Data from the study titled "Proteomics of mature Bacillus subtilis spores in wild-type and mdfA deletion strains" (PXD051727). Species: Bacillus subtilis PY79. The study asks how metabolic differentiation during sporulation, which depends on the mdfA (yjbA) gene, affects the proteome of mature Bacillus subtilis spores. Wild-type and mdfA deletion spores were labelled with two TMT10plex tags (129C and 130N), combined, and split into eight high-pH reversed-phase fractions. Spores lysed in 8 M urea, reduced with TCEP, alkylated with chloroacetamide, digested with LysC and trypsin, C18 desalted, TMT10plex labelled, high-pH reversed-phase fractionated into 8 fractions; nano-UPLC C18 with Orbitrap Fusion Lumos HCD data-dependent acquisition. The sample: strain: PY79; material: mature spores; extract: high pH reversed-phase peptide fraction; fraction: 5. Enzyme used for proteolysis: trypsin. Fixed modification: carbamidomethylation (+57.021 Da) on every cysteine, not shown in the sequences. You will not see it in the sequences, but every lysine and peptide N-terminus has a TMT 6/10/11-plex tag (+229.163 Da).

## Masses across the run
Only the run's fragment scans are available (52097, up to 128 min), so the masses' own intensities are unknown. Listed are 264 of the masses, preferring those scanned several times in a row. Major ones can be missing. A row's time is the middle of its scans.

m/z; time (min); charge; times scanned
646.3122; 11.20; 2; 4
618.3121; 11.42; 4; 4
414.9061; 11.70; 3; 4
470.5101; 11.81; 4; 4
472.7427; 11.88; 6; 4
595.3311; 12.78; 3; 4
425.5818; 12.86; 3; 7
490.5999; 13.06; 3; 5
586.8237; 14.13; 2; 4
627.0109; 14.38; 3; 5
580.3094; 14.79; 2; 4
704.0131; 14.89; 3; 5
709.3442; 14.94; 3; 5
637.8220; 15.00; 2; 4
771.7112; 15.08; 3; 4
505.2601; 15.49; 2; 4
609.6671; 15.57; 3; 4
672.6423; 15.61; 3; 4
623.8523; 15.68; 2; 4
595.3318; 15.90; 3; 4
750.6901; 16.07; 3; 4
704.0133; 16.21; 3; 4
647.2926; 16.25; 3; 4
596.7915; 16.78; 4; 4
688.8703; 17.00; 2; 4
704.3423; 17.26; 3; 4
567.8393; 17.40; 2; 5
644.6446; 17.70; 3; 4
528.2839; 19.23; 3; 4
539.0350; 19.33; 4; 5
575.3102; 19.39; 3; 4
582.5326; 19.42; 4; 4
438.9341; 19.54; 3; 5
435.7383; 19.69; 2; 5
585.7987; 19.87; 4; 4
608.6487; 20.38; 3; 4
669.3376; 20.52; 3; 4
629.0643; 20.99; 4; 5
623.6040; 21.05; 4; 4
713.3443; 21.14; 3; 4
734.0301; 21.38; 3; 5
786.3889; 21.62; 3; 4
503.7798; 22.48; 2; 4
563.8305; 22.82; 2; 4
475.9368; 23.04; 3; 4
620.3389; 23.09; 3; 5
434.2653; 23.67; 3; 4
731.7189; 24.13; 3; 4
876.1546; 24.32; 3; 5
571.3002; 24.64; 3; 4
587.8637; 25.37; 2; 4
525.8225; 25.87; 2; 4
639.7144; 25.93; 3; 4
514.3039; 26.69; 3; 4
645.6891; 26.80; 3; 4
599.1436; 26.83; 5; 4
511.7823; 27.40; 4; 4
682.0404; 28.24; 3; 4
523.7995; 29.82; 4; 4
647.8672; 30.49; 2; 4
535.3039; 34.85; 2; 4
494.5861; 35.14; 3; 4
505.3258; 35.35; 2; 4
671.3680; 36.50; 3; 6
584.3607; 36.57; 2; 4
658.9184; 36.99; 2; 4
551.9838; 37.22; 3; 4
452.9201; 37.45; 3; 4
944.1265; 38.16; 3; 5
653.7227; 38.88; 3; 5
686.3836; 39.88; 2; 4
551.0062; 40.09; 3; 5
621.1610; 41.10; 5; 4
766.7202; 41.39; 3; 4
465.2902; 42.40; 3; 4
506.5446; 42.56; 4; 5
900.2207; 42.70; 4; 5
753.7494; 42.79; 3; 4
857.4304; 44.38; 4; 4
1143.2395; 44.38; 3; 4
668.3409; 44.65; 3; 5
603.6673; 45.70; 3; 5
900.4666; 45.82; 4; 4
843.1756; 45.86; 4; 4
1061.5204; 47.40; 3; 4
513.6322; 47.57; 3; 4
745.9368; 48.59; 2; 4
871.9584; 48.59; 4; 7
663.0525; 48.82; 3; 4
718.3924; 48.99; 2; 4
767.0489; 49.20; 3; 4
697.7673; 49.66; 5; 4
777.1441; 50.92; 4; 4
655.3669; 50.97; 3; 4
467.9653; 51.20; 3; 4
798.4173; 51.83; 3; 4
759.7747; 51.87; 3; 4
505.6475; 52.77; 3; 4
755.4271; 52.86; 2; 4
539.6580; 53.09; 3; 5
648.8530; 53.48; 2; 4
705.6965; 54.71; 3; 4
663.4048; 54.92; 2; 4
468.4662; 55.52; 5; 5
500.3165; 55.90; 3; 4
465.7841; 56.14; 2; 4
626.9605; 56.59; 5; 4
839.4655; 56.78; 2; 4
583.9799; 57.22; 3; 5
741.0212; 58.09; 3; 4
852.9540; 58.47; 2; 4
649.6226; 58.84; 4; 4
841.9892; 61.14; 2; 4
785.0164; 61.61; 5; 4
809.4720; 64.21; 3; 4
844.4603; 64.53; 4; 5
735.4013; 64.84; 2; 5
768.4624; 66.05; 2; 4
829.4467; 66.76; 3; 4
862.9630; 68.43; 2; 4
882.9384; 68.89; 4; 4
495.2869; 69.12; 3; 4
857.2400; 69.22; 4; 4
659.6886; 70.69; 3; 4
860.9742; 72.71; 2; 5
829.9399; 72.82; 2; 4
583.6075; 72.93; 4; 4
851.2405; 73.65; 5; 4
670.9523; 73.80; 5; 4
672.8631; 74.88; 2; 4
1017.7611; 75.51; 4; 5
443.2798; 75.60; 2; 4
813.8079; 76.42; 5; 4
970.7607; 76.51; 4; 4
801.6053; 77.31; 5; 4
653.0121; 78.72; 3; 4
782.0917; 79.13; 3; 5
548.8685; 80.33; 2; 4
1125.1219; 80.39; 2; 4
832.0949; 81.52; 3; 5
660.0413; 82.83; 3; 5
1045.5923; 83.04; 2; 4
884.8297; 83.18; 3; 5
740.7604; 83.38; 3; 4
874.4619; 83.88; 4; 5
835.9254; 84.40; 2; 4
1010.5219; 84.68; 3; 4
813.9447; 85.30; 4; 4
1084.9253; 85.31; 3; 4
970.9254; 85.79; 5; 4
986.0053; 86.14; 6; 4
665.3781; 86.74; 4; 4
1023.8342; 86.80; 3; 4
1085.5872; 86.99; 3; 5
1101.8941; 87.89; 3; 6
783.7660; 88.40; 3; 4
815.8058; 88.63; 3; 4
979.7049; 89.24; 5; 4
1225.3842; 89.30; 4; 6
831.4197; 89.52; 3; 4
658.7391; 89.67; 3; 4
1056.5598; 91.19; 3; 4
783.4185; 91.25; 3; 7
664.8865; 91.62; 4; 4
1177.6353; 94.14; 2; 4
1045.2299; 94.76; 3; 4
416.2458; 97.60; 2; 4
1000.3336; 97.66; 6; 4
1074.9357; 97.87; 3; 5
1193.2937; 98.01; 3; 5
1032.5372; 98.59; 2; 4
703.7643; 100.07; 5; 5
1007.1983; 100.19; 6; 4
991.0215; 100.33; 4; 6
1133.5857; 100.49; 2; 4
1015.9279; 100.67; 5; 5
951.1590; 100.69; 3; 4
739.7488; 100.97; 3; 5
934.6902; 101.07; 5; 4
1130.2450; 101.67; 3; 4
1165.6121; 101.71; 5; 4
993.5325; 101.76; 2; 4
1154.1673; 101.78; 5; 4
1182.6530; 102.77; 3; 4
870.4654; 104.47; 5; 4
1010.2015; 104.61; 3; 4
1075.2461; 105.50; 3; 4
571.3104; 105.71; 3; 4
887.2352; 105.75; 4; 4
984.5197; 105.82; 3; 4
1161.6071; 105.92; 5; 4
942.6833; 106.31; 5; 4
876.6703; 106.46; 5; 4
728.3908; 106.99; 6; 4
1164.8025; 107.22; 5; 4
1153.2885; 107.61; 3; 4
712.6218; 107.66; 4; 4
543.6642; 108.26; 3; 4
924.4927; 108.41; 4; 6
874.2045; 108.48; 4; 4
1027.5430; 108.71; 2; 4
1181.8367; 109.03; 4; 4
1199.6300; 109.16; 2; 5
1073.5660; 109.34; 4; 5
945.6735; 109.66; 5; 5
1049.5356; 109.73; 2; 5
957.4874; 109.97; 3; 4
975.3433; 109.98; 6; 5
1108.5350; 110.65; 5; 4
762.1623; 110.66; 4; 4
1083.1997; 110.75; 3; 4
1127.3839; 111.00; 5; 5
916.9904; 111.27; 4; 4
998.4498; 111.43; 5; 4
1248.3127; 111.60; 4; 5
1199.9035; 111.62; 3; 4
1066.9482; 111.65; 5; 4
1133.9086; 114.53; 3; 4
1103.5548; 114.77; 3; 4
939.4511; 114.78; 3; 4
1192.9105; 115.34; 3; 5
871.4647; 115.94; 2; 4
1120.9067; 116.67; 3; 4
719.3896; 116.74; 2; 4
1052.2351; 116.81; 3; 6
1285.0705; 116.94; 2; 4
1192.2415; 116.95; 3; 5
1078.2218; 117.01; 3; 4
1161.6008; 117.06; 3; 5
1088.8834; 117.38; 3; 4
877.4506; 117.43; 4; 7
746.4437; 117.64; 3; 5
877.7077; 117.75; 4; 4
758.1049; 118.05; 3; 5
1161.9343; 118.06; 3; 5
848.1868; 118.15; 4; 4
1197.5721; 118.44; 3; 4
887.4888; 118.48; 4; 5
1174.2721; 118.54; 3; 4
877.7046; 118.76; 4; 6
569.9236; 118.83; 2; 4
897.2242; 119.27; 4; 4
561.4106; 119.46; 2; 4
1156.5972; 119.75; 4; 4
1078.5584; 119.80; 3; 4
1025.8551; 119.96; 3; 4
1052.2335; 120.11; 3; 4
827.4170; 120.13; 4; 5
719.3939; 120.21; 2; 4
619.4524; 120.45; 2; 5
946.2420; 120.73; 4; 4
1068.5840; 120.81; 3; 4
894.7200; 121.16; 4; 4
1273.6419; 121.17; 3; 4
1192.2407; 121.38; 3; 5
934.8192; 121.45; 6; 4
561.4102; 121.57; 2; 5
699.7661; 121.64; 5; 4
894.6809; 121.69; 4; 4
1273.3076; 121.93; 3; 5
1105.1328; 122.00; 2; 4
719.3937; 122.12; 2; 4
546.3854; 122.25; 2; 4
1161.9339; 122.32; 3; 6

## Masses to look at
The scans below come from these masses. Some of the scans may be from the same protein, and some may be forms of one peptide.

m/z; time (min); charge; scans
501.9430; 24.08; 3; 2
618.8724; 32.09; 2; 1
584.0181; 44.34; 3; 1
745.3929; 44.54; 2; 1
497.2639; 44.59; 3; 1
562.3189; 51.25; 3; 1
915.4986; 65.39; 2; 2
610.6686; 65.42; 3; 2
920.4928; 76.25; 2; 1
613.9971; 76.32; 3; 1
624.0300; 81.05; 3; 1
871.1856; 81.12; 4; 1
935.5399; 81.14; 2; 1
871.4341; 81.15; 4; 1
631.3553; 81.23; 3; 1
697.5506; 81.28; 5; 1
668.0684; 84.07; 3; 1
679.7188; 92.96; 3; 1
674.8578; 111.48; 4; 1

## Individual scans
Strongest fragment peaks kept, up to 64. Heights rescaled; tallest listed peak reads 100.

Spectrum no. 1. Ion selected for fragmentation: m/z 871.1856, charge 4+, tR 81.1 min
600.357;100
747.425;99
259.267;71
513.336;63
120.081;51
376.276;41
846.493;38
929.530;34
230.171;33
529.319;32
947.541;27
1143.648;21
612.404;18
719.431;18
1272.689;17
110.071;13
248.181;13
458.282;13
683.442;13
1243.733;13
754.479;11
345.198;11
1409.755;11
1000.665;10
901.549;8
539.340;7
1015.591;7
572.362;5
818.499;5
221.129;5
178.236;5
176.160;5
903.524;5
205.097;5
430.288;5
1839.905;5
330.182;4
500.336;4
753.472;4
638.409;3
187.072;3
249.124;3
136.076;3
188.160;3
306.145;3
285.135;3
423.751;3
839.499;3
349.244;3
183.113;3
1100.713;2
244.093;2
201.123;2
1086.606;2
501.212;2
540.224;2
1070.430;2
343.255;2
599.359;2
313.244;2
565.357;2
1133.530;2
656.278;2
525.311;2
Assignment: DIAAFVTFGEGSSNQGDFHEGANFAAVHK (secure, 99%)
What each peak is: imm H 110.071, imm F 120.081, internal VT-18 183.113, internal GE 187.072, internal VT 201.123, internal FG 205.097, internal TF-28 221.129, intact tag 230.171, internal GEG 244.093, internal TF 249.124, internal FH 285.135, internal TFG 306.145, b1 345.198, y1 376.276, a2 430.288, b2 458.282, y2 513.336, b3 529.319, a4 572.362, b4 600.357, y3 612.404, y4 683.442, a5 719.431, b5 747.425, y5 754.479, a6 818.499, b6 846.493, y6 901.549, b7-18 929.530, b7 947.541, y7 1015.591, y9 1143.648, y10 1272.689, y11 1409.755, y15-17 1839.905

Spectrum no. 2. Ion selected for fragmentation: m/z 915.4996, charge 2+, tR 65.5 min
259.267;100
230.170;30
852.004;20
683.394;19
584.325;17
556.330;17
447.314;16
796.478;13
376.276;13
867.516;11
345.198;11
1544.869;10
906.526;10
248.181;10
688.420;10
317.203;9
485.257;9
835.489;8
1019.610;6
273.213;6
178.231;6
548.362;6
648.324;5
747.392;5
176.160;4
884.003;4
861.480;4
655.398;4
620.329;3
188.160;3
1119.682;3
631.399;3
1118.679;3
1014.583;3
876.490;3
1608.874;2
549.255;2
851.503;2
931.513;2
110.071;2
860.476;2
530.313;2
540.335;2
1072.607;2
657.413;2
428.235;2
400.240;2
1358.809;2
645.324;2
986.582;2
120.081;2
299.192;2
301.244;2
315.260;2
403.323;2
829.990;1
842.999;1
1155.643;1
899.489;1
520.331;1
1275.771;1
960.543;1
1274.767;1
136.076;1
Assignment: DM(ox)GVVLAFGM(ox)TAK (secure, 99%)
What each peak is: imm F 120.081, intact tag 230.170, a1 317.203, b1 345.198, y1 376.276, b2-64 428.235, y2 447.314, b3-64 485.257, y3 548.362, b3 549.255, b4-64 584.325, a4 620.329, y4-64 631.399, b4 648.324, b5-64 683.394, y5-64 688.420, b5 747.392, b6-64 796.478, y6-64 835.489, b6 860.476, b7-64 867.516, y6 899.489, y7-64 906.526, b7 931.513, b8-64 1014.583, y8-64 1019.610, y9-64 1118.679, y9-64 iso1 1119.682, y11-64 1274.767, y11-64 iso1 1275.771

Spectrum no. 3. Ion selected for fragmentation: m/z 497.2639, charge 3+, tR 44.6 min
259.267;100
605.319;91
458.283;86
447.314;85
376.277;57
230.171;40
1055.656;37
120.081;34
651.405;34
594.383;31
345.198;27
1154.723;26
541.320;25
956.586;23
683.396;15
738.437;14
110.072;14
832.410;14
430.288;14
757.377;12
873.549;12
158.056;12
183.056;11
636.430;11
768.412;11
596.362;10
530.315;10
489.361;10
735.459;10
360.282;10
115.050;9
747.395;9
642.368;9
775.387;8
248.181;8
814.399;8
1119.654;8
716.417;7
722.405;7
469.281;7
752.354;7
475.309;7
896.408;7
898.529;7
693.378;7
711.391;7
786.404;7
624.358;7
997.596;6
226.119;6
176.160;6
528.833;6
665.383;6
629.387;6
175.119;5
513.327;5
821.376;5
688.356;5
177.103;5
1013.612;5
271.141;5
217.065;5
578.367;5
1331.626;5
Assignment: DLM(ox)M(ox)SGFAK (secure, 99%)
What each peak is: imm F 120.081, intact tag 230.171, b1 345.198, y1 376.277, a2 430.288, y2 447.314, b2 458.283, b3-64 541.320, y3 594.383, b3 605.319, y4 651.405, b4-64 688.356, y5 738.437, b4 752.354, b5-64 775.387, b5-18 821.376, b6-64 832.410, b6 896.408

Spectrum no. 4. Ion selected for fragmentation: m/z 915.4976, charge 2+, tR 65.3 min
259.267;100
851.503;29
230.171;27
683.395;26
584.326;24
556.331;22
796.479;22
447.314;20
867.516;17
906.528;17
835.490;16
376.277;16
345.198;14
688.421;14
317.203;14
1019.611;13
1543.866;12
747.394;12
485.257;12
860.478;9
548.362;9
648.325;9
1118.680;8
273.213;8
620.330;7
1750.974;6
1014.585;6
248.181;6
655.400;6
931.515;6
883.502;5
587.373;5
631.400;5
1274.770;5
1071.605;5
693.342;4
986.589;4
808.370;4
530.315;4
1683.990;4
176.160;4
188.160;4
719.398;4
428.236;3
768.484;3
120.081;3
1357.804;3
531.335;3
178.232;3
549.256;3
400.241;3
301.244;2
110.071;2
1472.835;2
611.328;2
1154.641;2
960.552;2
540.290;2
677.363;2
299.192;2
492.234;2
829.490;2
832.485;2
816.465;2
The same precursor as scan 2 and at about the same time. The peaks in common include that scan's b3, b4, b5, b6, b7, y1, y2 and y3.
Assignment: DM(ox)GVVLAFGM(ox)TAK (secure, 99%)
What each peak is: imm F 120.081, intact tag 230.171, a1 317.203, b1 345.198, y1 376.277, b2-64 428.236, y2 447.314, b3-64 485.257, b2 492.234, y3-17 531.335, y3 548.362, b3 549.256, b4-64 584.326, a4 620.330, y4-64 631.400, b4 648.325, b5-64 683.395, y5-64 688.421, a5 719.398, b5 747.394, b6-64 796.479, a6 832.485, y6-64 835.490, b6 860.478, b7-64 867.516, p-64^2 883.502, y7-64 906.528, b7 931.515, b8-64 1014.585, y8-64 1019.611, b9-64 1071.605, y9-64 1118.680, y11-64 1274.770

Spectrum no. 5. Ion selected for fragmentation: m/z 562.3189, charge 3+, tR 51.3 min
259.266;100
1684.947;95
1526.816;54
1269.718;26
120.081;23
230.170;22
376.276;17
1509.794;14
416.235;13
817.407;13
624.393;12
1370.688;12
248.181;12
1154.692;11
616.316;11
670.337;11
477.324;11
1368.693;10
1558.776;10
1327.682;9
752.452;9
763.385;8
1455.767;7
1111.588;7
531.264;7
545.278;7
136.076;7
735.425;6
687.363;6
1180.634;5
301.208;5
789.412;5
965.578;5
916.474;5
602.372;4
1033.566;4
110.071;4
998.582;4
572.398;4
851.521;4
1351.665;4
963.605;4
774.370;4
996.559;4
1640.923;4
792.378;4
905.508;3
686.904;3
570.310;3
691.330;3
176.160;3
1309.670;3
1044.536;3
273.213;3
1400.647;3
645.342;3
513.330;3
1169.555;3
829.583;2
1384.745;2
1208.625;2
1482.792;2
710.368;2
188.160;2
Assignment: ADDRFVQFTK (secure, 99%)
What each peak is: imm F 120.081, intact tag 230.170, a1 273.213, b1 301.208, y1 376.276, b2 416.235, y2 477.324, b3 531.264, y3 624.393, b4-17 670.337, b4 687.363, y4-17 735.425, y4 752.452, b5-17 817.407, y5 851.521, b6-17 916.474, y6 998.582, b7-17 1044.536, y7 1154.692, a8 1180.634, b8 1208.625, y8 1269.718, b9 1309.670, y9 1384.745, p 1684.947

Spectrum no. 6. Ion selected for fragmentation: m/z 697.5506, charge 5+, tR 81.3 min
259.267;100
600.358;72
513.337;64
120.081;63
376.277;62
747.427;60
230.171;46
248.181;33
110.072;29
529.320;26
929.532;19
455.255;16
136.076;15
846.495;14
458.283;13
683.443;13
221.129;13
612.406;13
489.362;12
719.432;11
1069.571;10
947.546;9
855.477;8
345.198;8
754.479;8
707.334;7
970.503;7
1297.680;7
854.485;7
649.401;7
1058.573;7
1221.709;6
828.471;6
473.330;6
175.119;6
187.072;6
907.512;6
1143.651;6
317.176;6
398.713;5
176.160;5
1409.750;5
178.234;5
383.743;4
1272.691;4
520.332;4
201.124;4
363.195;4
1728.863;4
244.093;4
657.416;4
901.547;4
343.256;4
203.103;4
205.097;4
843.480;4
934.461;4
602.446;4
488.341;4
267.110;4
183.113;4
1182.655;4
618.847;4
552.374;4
Assignment: DIAAFVTFGEGSSNQGDFHEGANFAAVHK isolated at M+2 (probable, 95%)
What each peak is: imm H 110.072, imm F 120.081, internal VT-18 183.113, internal GE 187.072, internal VT 201.124, internal FG 205.097, intact tag 230.171, internal GEG 244.093, internal HE 267.110, b1 345.198, y1 376.277, b2 458.283, y2 513.337, b3 529.320, b4 600.358, y3 612.406, y4 683.443, a5 719.432, b5 747.427, y5 754.479, b6 846.495, y6 901.547, b7-18 929.532, b7 947.546, y9 1143.651, y10 1272.691, y11 1409.750, y14 1728.863

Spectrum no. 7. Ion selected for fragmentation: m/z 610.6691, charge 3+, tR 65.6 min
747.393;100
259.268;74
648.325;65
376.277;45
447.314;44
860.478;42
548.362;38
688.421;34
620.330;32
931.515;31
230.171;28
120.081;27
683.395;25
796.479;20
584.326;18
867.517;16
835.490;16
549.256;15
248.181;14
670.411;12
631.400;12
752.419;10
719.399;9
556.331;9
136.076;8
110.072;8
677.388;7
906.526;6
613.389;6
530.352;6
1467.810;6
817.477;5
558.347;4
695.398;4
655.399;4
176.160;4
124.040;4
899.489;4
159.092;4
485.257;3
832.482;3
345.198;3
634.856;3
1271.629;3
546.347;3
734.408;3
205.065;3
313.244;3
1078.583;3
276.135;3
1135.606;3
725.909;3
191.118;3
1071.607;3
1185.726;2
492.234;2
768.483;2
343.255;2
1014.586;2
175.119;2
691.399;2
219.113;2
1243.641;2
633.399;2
The same neutral mass as scan 2, at another charge and at about the same time. The peaks in common include scan 2's b4, b5, b6, b7, y1, y2, y3 and y6.
Assignment: DM(ox)GVVLAFGM(ox)TAK (secure, 99%)
What each peak is: imm F 120.081, internal AF-28 191.118, internal M(ox)G 205.065, internal AF 219.113, intact tag 230.171, internal AFG 276.135, b1 345.198, y1 376.277, y2 447.314, b3-64 485.257, b2 492.234, y3-18 530.352, y3 548.362, b3 549.256, b4-64 584.326, a4 620.330, y4-64 631.400, b4 648.325, y4-18 677.388, b5-64 683.395, y5-64 688.421, y4 695.398, a5 719.399, y5-18 734.408, b5 747.393, y5 752.419, b6-64 796.479, a6 832.482, y6-64 835.490, b6 860.478, b7-64 867.517, y6 899.489, y7-64 906.526, b7 931.515, b8-64 1014.586, b9-64 1071.607, b8 1078.583, b9 1135.606

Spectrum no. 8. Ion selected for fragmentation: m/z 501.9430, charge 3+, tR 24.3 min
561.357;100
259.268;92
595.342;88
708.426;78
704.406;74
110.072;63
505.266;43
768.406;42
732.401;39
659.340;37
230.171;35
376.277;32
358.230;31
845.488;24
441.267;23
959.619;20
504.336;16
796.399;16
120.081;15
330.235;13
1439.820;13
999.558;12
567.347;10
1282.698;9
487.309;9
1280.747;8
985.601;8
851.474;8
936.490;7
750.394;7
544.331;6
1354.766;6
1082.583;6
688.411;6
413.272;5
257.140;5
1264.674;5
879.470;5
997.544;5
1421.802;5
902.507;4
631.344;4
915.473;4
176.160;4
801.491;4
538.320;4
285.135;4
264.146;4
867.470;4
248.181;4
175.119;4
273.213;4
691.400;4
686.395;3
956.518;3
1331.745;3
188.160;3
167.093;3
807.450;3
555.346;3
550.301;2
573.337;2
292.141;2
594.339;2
Assignment: QM(ox)PGHFGQK (secure, 99%)
What each peak is: imm H 110.072, imm F 120.081, intact tag 230.171, internal HF-28 257.140, internal HF 285.135, internal PGH 292.141, a1 330.235, b1 358.230, y1 376.277, b2-64 441.267, y2-17 487.309, y2 504.336, b2 505.266, b3-64 538.320, y3-17 544.331, y3 561.357, b4-64 595.342, a4 631.344, b4 659.340, y4-17 691.400, y4 708.426, b5-64 732.401, a5 768.406, b5 796.399, y5 845.488, b6-64 879.470, y6 902.507, b7-64 936.490, y7 999.558

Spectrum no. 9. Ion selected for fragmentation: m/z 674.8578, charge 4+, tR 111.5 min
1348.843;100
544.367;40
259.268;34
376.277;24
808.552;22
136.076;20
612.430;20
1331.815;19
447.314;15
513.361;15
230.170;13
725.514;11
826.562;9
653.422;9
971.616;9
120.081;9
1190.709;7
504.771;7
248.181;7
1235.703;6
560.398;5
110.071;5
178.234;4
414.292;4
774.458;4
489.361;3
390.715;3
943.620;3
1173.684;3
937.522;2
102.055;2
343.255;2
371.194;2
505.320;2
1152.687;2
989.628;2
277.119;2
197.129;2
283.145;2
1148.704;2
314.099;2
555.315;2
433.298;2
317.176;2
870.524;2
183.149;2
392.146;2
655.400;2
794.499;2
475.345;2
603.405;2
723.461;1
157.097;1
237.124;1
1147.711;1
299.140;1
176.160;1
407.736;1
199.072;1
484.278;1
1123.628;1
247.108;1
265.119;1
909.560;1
Assignment: IAVVLTYYFEDSEYTEPAK (secure, 99%)
What each peak is: imm E 102.055, imm F 120.081, imm Y 136.076, intact tag 230.170, internal TY-28 237.124, internal TY-18 247.108, internal TY 265.119, internal FE 277.119, b1 343.255, y1 376.277, internal FED 392.146, b2 414.292, y2 447.314, b3 513.361, y3 544.367, b4 612.430, y4-18 655.400, b5 725.514, y5 774.458, b6-18 808.552, b6 826.562, y6 937.522, b7-18 971.616, b7 989.628, b8 1152.687

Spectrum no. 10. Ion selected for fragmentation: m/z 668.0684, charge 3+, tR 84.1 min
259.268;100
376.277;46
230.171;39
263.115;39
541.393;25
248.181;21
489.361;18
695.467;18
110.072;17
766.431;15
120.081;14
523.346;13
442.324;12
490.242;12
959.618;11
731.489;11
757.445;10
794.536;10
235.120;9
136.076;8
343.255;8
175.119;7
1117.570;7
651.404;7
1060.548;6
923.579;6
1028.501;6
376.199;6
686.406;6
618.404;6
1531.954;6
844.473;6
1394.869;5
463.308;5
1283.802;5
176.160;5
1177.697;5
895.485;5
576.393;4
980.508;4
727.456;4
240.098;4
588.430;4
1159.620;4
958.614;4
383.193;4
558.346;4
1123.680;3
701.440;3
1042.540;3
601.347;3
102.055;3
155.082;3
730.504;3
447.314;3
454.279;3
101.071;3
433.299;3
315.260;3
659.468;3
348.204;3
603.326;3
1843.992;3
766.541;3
Assignment: AVGTQASSEVIAAVLK (secure, 99%)
What each peak is: imm Q 101.071, imm E 102.055, intact tag 230.171, y1 376.277, y2 489.361, b4 558.346, y3 588.430, y4 659.468, b5 686.406, y5 730.504, b6 757.445, b7 844.473, b9-18 1042.540, b9 1060.548, b10 1159.620
Probable second peptide in the scan: LVVPGVEQALDQFK [z=3] - b2 442.324, y2 523.346, b3 541.393, y3 651.404, b5 695.467, y4 766.431, b6 794.536, b7 923.579

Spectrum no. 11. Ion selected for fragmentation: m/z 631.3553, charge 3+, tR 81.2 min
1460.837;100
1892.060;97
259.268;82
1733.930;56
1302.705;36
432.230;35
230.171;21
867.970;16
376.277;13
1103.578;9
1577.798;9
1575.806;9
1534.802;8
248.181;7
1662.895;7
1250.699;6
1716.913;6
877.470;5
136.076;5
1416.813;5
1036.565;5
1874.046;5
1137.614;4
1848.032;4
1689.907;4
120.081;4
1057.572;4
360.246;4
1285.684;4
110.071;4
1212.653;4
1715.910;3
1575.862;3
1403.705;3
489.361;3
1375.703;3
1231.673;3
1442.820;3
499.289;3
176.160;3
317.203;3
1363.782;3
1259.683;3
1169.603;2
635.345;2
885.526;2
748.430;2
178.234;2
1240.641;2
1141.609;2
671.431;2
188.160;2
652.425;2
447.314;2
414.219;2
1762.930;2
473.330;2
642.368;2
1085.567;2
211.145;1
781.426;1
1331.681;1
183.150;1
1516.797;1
Assignment: unassigned

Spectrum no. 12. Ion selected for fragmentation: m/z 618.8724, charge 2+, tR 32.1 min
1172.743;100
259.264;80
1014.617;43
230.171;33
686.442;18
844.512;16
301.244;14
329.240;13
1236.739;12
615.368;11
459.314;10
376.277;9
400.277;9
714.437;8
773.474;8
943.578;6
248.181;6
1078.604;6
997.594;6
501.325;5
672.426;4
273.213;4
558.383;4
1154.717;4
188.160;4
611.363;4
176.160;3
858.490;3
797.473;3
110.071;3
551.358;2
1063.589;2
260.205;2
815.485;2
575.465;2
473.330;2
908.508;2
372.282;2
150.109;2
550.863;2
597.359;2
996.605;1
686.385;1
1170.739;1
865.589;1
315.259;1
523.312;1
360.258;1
Assignment: VATNVM(ox)K (secure, 99%)
What each peak is: intact tag 230.171, a1 301.244, b1 329.240, a2 372.282, y1 376.277, b2 400.277, y2-64 459.314, a3 473.330, b3 501.325, y2 523.312, y3-64 558.383, b4-18 597.359, b4 615.368, y4-64 672.426, a5 686.442, b5 714.437, y5-64 773.474, b6-64 797.473, y6-64 844.512, y6 908.508, p 1236.739

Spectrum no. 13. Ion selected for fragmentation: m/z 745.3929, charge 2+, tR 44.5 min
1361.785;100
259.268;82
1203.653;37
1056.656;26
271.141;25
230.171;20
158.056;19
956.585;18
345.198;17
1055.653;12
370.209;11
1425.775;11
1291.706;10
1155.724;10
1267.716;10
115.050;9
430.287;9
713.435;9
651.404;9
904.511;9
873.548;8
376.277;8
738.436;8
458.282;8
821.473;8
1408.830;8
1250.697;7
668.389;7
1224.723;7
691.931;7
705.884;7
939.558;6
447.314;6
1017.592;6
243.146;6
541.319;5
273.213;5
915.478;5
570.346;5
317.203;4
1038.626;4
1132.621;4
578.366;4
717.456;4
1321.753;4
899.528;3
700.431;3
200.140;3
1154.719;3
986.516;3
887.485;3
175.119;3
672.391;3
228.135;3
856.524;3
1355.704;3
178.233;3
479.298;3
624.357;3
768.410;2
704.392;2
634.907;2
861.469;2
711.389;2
The same neutral mass as scan 3, in a different charge state and at about the same time. Recurring here: that scan's b1, b2, y1, y2, y4 and y5.
Assignment: DLM(ox)M(ox)SGFAK (probable, 90%)
What each peak is: intact tag 230.171, a1 317.203, b1 345.198, y1 376.277, a2 430.287, y2 447.314, b2 458.282, b3-64 541.319, y4 651.404, y5 738.436, y6-64 821.473

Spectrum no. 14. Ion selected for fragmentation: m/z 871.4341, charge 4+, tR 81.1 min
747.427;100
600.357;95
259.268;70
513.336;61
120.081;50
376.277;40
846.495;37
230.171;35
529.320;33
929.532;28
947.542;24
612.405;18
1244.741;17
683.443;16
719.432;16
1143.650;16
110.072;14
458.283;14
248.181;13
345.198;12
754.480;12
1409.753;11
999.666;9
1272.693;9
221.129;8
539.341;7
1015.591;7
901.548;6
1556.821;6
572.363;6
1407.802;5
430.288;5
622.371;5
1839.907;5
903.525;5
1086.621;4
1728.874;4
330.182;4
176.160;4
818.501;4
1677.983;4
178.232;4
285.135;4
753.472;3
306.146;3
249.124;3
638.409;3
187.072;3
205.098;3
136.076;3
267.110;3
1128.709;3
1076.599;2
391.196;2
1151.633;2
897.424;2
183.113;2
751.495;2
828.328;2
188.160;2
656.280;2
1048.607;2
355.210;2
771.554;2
Assignment: DIAAFVTFGEGSSNQGDFHEGANFAAVHK isolated at M+1 (favoured, 80%); or DIAAFVTFGEGSSN(deam)QGDFHEGANFAAVHK (outside chance, 15%)
What each peak is (best match): imm H 110.072, imm F 120.081, internal GE 187.072, internal FG 205.098, internal TF-28 221.129, intact tag 230.171, internal TF 249.124, internal HE 267.110, internal FH 285.135, internal TFG 306.146, b1 345.198, y1 376.277, a2 430.288, b2 458.283, y2 513.336, b3 529.320, a4 572.363, b4 600.357, y3 612.405, y4 683.443, a5 719.432, b5 747.427, y5 754.480, a6 818.501, b6 846.495, y6 901.548, b7-18 929.532, b7 947.542, y7 1015.591, b8-18 1076.599, y8 1086.621, y9 1143.650, b9 1151.633, y10 1272.693, y11 1409.753, y12 1556.821, y14 1728.874, y15-17 1839.907

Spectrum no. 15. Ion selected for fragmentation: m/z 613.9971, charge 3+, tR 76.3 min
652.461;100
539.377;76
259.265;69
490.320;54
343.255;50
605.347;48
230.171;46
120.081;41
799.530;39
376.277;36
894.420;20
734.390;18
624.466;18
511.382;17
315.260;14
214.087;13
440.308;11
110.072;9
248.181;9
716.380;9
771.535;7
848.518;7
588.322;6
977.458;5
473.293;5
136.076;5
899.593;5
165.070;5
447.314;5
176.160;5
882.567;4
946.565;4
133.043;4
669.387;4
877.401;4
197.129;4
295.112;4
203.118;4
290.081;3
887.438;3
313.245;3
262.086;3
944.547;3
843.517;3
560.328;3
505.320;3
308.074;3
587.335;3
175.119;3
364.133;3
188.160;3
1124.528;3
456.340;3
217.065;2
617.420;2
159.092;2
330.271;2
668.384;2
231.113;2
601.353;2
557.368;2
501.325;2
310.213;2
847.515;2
Assignment: LPVIFM(ox)CEN(deam)NK (secure, 99%)
What each peak is: imm F 120.081, imm C(cam) 133.043, internal PV 197.129, intact tag 230.171, internal CE-28 262.086, internal CE 290.081, internal FM(ox) 295.112, internal M(ox)C 308.074, internal PVI 310.213, a1 315.260, b1 343.255, y1 376.277, b2 440.308, y2-17 473.293, y2 490.320, a3 511.382, b3 539.377, y3-18 587.335, y3-17 588.322, y3 605.347, a4 624.466, b4 652.461, y4-18 716.380, y4 734.390, a5 771.535, b5 799.530, y5-17 877.401, b6-64 882.567, y5 894.420, b6 946.565, y6-64 977.458, y7-64 1124.528

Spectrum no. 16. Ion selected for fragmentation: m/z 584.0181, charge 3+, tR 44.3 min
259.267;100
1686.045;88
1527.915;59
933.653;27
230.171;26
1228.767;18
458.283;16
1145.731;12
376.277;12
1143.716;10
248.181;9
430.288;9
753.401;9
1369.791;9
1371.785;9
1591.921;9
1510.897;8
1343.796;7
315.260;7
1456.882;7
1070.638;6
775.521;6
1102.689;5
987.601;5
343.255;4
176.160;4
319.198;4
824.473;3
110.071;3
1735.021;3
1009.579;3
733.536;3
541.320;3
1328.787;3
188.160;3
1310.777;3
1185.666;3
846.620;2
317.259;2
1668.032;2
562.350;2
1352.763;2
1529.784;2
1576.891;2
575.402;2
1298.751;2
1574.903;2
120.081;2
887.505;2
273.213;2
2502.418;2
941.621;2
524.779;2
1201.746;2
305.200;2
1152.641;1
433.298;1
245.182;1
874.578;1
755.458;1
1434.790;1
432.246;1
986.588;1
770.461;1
Assignment: LDM(ox)PDSLKK (secure, 99%)
What each peak is: intact tag 230.171, a1 315.260, b1 343.255, y1 376.277, a2 430.288, b2 458.283, b3-64 541.320, y2 733.536, b5-64 753.401, y3 846.620, y4 933.653, y6 1145.731, y7-64 1228.767, b8-64 1310.777, y8-64 1343.796

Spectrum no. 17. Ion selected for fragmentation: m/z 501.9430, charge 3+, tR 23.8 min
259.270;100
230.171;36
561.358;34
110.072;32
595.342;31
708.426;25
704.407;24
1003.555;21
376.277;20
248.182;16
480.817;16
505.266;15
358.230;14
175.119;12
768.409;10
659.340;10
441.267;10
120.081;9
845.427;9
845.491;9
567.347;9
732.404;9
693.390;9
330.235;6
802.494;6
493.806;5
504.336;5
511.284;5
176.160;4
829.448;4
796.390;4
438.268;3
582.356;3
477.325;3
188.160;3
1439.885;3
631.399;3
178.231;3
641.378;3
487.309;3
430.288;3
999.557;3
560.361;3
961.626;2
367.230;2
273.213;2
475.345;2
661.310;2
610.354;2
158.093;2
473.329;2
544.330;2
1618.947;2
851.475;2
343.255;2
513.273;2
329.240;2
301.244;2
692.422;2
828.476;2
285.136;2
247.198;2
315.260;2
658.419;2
The same precursor as scan 8. Shared peaks include that scan's b2, b4, y1, y2, y3, y4, y5 and y7.
Assignment: QM(ox)PGHFGQK (secure, 99%)
What each peak is: imm H 110.072, imm F 120.081, intact tag 230.171, a1 330.235, b1 358.230, y1 376.277, b2-64 441.267, y2-17 487.309, y2 504.336, b2 505.266, y3-17 544.330, y3 561.358, b4-64 595.342, b4 659.340, y4 708.426, b5-64 732.404, y5 845.491, y7 999.557

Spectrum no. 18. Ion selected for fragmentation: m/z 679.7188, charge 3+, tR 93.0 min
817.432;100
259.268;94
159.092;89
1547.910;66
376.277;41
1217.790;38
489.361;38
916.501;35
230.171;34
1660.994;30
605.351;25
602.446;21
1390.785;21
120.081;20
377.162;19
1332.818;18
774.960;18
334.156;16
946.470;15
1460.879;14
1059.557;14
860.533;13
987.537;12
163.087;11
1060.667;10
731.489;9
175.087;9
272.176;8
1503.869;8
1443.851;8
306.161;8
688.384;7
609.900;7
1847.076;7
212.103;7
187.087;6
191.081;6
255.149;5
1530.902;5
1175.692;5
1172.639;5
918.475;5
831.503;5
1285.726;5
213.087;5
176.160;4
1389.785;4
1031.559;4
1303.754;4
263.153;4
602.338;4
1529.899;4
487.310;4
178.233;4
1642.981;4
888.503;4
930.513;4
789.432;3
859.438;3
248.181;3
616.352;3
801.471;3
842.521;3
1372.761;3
Assignment: unidentified

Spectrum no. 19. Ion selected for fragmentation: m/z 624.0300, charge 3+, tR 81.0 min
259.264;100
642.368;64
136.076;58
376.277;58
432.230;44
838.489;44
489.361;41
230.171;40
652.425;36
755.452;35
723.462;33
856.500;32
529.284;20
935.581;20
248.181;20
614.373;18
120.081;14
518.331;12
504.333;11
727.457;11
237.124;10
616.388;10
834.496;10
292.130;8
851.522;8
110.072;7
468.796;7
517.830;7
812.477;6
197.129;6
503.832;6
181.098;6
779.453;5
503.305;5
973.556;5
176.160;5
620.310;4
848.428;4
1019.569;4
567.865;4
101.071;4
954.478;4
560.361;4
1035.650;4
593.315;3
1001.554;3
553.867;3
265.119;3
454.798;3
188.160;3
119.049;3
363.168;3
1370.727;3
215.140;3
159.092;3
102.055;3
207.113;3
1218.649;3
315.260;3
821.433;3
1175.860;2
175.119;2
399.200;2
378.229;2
Assignment: SDPLLTYQAYLK (secure, 99%)
What each peak is: imm Q 101.071, imm Y 136.076, internal LT-18 197.129, internal LT 215.140, intact tag 230.171, internal TY-28 237.124, internal TY 265.119, internal YQ 292.130, internal YQA 363.168, y1 376.277, b2 432.230, y2 489.361, b3 529.284, a4 614.373, b4 642.368, y3 652.425, y4 723.462, a5 727.457, b5 755.452, y5-17 834.496, b6-18 838.489, y5 851.522, b6 856.500, b7-18 1001.554, b7 1019.569, b9 1218.649

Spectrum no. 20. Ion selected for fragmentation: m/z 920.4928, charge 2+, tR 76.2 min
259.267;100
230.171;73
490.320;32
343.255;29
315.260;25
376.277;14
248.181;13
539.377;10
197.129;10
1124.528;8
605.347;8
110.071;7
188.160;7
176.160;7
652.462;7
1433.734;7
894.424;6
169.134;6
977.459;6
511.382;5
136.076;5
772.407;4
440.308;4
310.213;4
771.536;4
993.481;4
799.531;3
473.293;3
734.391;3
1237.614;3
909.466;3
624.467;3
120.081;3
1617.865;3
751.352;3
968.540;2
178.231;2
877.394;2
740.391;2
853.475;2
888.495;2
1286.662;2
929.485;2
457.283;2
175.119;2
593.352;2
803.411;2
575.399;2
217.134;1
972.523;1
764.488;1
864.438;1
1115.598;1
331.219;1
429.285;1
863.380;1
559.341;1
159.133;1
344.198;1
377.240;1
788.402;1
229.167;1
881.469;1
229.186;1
Same neutral mass as scan 15, in a different charge state and at about the same time. Recurring here: scan 15's b3, b4, b5, y1, y2, y3, y4 and y5.
Assignment: LPVIFM(ox)CEN(deam)NK (secure, 99%)
What each peak is: imm F 120.081, intact tag 230.171, internal PVI 310.213, a1 315.260, b1 343.255, y1 376.277, b2 440.308, internal PVIF 457.283, y2-17 473.293, y2 490.320, a3 511.382, b3 539.377, y3 605.347, a4 624.467, b4 652.462, y4 734.391, a5 771.536, b5 799.531, y5-17 877.394, p-64^2 888.495, y5 894.424, y6-64 977.459, y7-64 1124.528, y8-64 1237.614, b9-64 1286.662, y10-64 1433.734

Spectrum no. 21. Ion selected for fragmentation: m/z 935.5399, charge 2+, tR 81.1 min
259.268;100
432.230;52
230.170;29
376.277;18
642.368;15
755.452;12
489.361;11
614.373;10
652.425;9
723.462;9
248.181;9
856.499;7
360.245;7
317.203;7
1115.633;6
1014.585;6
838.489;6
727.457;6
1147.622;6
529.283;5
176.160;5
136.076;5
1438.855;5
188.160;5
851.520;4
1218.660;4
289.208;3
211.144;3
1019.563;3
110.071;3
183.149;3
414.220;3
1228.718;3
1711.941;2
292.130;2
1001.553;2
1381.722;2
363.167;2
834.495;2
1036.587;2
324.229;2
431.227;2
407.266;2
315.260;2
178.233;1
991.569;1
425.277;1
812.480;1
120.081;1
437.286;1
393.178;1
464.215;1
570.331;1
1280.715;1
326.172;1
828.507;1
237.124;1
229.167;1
The same neutral mass as scan 19, at another charge and at about the same time. Recurring here: scan 19's b6, b7, b9, y1, y2, y3, y4 and y5.
Assignment: SDPLLTYQAYLK (secure, 99%)
What each peak is: imm Y 136.076, internal PL-28 183.149, internal PL 211.144, intact tag 230.170, a1 289.208, internal YQ 292.130, b1 317.203, internal PLL 324.229, internal DPL 326.172, internal YQA 363.167, y1 376.277, internal TYQ 393.178, b2-18 414.220, internal PLLT 425.277, b2 432.230, internal TYQA 464.215, y2 489.361, b3 529.283, a4 614.373, b4 642.368, y3 652.425, y4 723.462, a5 727.457, b5 755.452, a6 828.507, y5-17 834.495, b6-18 838.489, y5 851.520, b6 856.499, a7 991.569, b7-18 1001.553, y6 1014.585, b7 1019.563, y7 1115.633, b8 1147.622, b9 1218.660, y8 1228.718, b10 1381.722, y10 1438.855

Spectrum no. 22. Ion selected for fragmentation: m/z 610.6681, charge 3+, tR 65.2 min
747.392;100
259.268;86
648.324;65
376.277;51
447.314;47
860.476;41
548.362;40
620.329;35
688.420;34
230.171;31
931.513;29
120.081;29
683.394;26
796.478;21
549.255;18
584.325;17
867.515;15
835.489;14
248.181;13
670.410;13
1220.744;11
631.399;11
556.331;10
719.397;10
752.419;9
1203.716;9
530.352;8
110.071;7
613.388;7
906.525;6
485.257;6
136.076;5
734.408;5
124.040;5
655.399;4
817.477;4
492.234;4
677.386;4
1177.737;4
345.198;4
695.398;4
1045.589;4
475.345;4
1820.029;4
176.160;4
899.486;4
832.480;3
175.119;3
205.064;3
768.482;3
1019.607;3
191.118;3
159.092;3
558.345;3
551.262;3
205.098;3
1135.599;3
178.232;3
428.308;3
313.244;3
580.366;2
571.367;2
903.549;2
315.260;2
The same neutral mass as scan 4, in a different charge state and at about the same time. Recurring here: scan 4's b3, b4, b5, b6, b7, y1, y2 and y3.
Assignment: DM(ox)GVVLAFGM(ox)TAK (secure, 99%)
What each peak is: imm F 120.081, internal M(ox)G 205.064, internal FG 205.098, intact tag 230.171, b1 345.198, y1 376.277, y2 447.314, b3-64 485.257, b2 492.234, y3-18 530.352, y3 548.362, b3 549.255, b4-64 584.325, a4 620.329, y4-64 631.399, b4 648.324, y4-18 677.386, b5-64 683.394, y5-64 688.420, y4 695.398, a5 719.397, y5-18 734.408, b5 747.392, y5 752.419, b6-64 796.478, a6 832.480, y6-64 835.489, b6 860.476, b7-64 867.515, y6 899.486, y7-64 906.525, b7 931.513, y8-64 1019.607, b9 1135.599

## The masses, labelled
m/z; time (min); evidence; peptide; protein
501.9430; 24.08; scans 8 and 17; QM(ox)PGHFGQK; bfmBAA
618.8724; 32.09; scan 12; VATNVM(ox)K; tlpC
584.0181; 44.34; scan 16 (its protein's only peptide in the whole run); LDM(ox)PDSLKK; ispA (rests on one peptide)
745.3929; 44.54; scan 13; DLM(ox)M(ox)SGFAK; bfmBAA
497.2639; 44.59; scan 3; DLM(ox)M(ox)SGFAK; bfmBAA
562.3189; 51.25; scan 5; ADDRFVQFTK; yfkM
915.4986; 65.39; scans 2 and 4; DM(ox)GVVLAFGM(ox)TAK; bfmBAA
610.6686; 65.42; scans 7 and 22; DM(ox)GVVLAFGM(ox)TAK; bfmBAA
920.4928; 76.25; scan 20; LPVIFM(ox)CEN(deam)NK; bfmBAA
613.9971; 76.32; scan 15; LPVIFM(ox)CEN(deam)NK; bfmBAA
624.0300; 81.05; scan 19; SDPLLTYQAYLK; bfmBAA
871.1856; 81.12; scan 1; DIAAFVTFGEGSSNQGDFHEGANFAAVHK; bfmBAA
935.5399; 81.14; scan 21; SDPLLTYQAYLK; bfmBAA
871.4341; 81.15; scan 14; DIAAFVTFGEGSSNQGDFHEGANFAAVHK isolated at M+1 (uncertain); bfmBAA
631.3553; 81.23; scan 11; unassigned; -
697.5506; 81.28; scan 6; DIAAFVTFGEGSSNQGDFHEGANFAAVHK isolated at M+2; bfmBAA
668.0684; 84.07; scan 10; AVGTQASSEVIAAVLK; tlpC
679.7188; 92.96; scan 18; unassigned; -
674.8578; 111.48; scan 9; IAVVLTYYFEDSEYTEPAK; yfkM

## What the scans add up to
- Scans 1, 2, 3, 4, 6, 7, 8, 13, 14, 15, 17, 19, 20, 21 and 22: 6 peptides of 2-oxoisovalerate dehydrogenase subunit alpha (bfmBAA, P37940). These scans cover residues 75-96, 106-114, 145-184 and 273-284 of its 330 residues.
- Scans 5 and 9: 2 peptides of General stress protein 18 (yfkM, P80876). These scans cover residues 5-23 and 82-91 of its 172 residues.
- Scans 10 and 12: 2 peptides of Methyl-accepting chemotaxis protein TlpC (tlpC, P39209). These scans cover residues 109-115 and 120-135 of its 573 residues.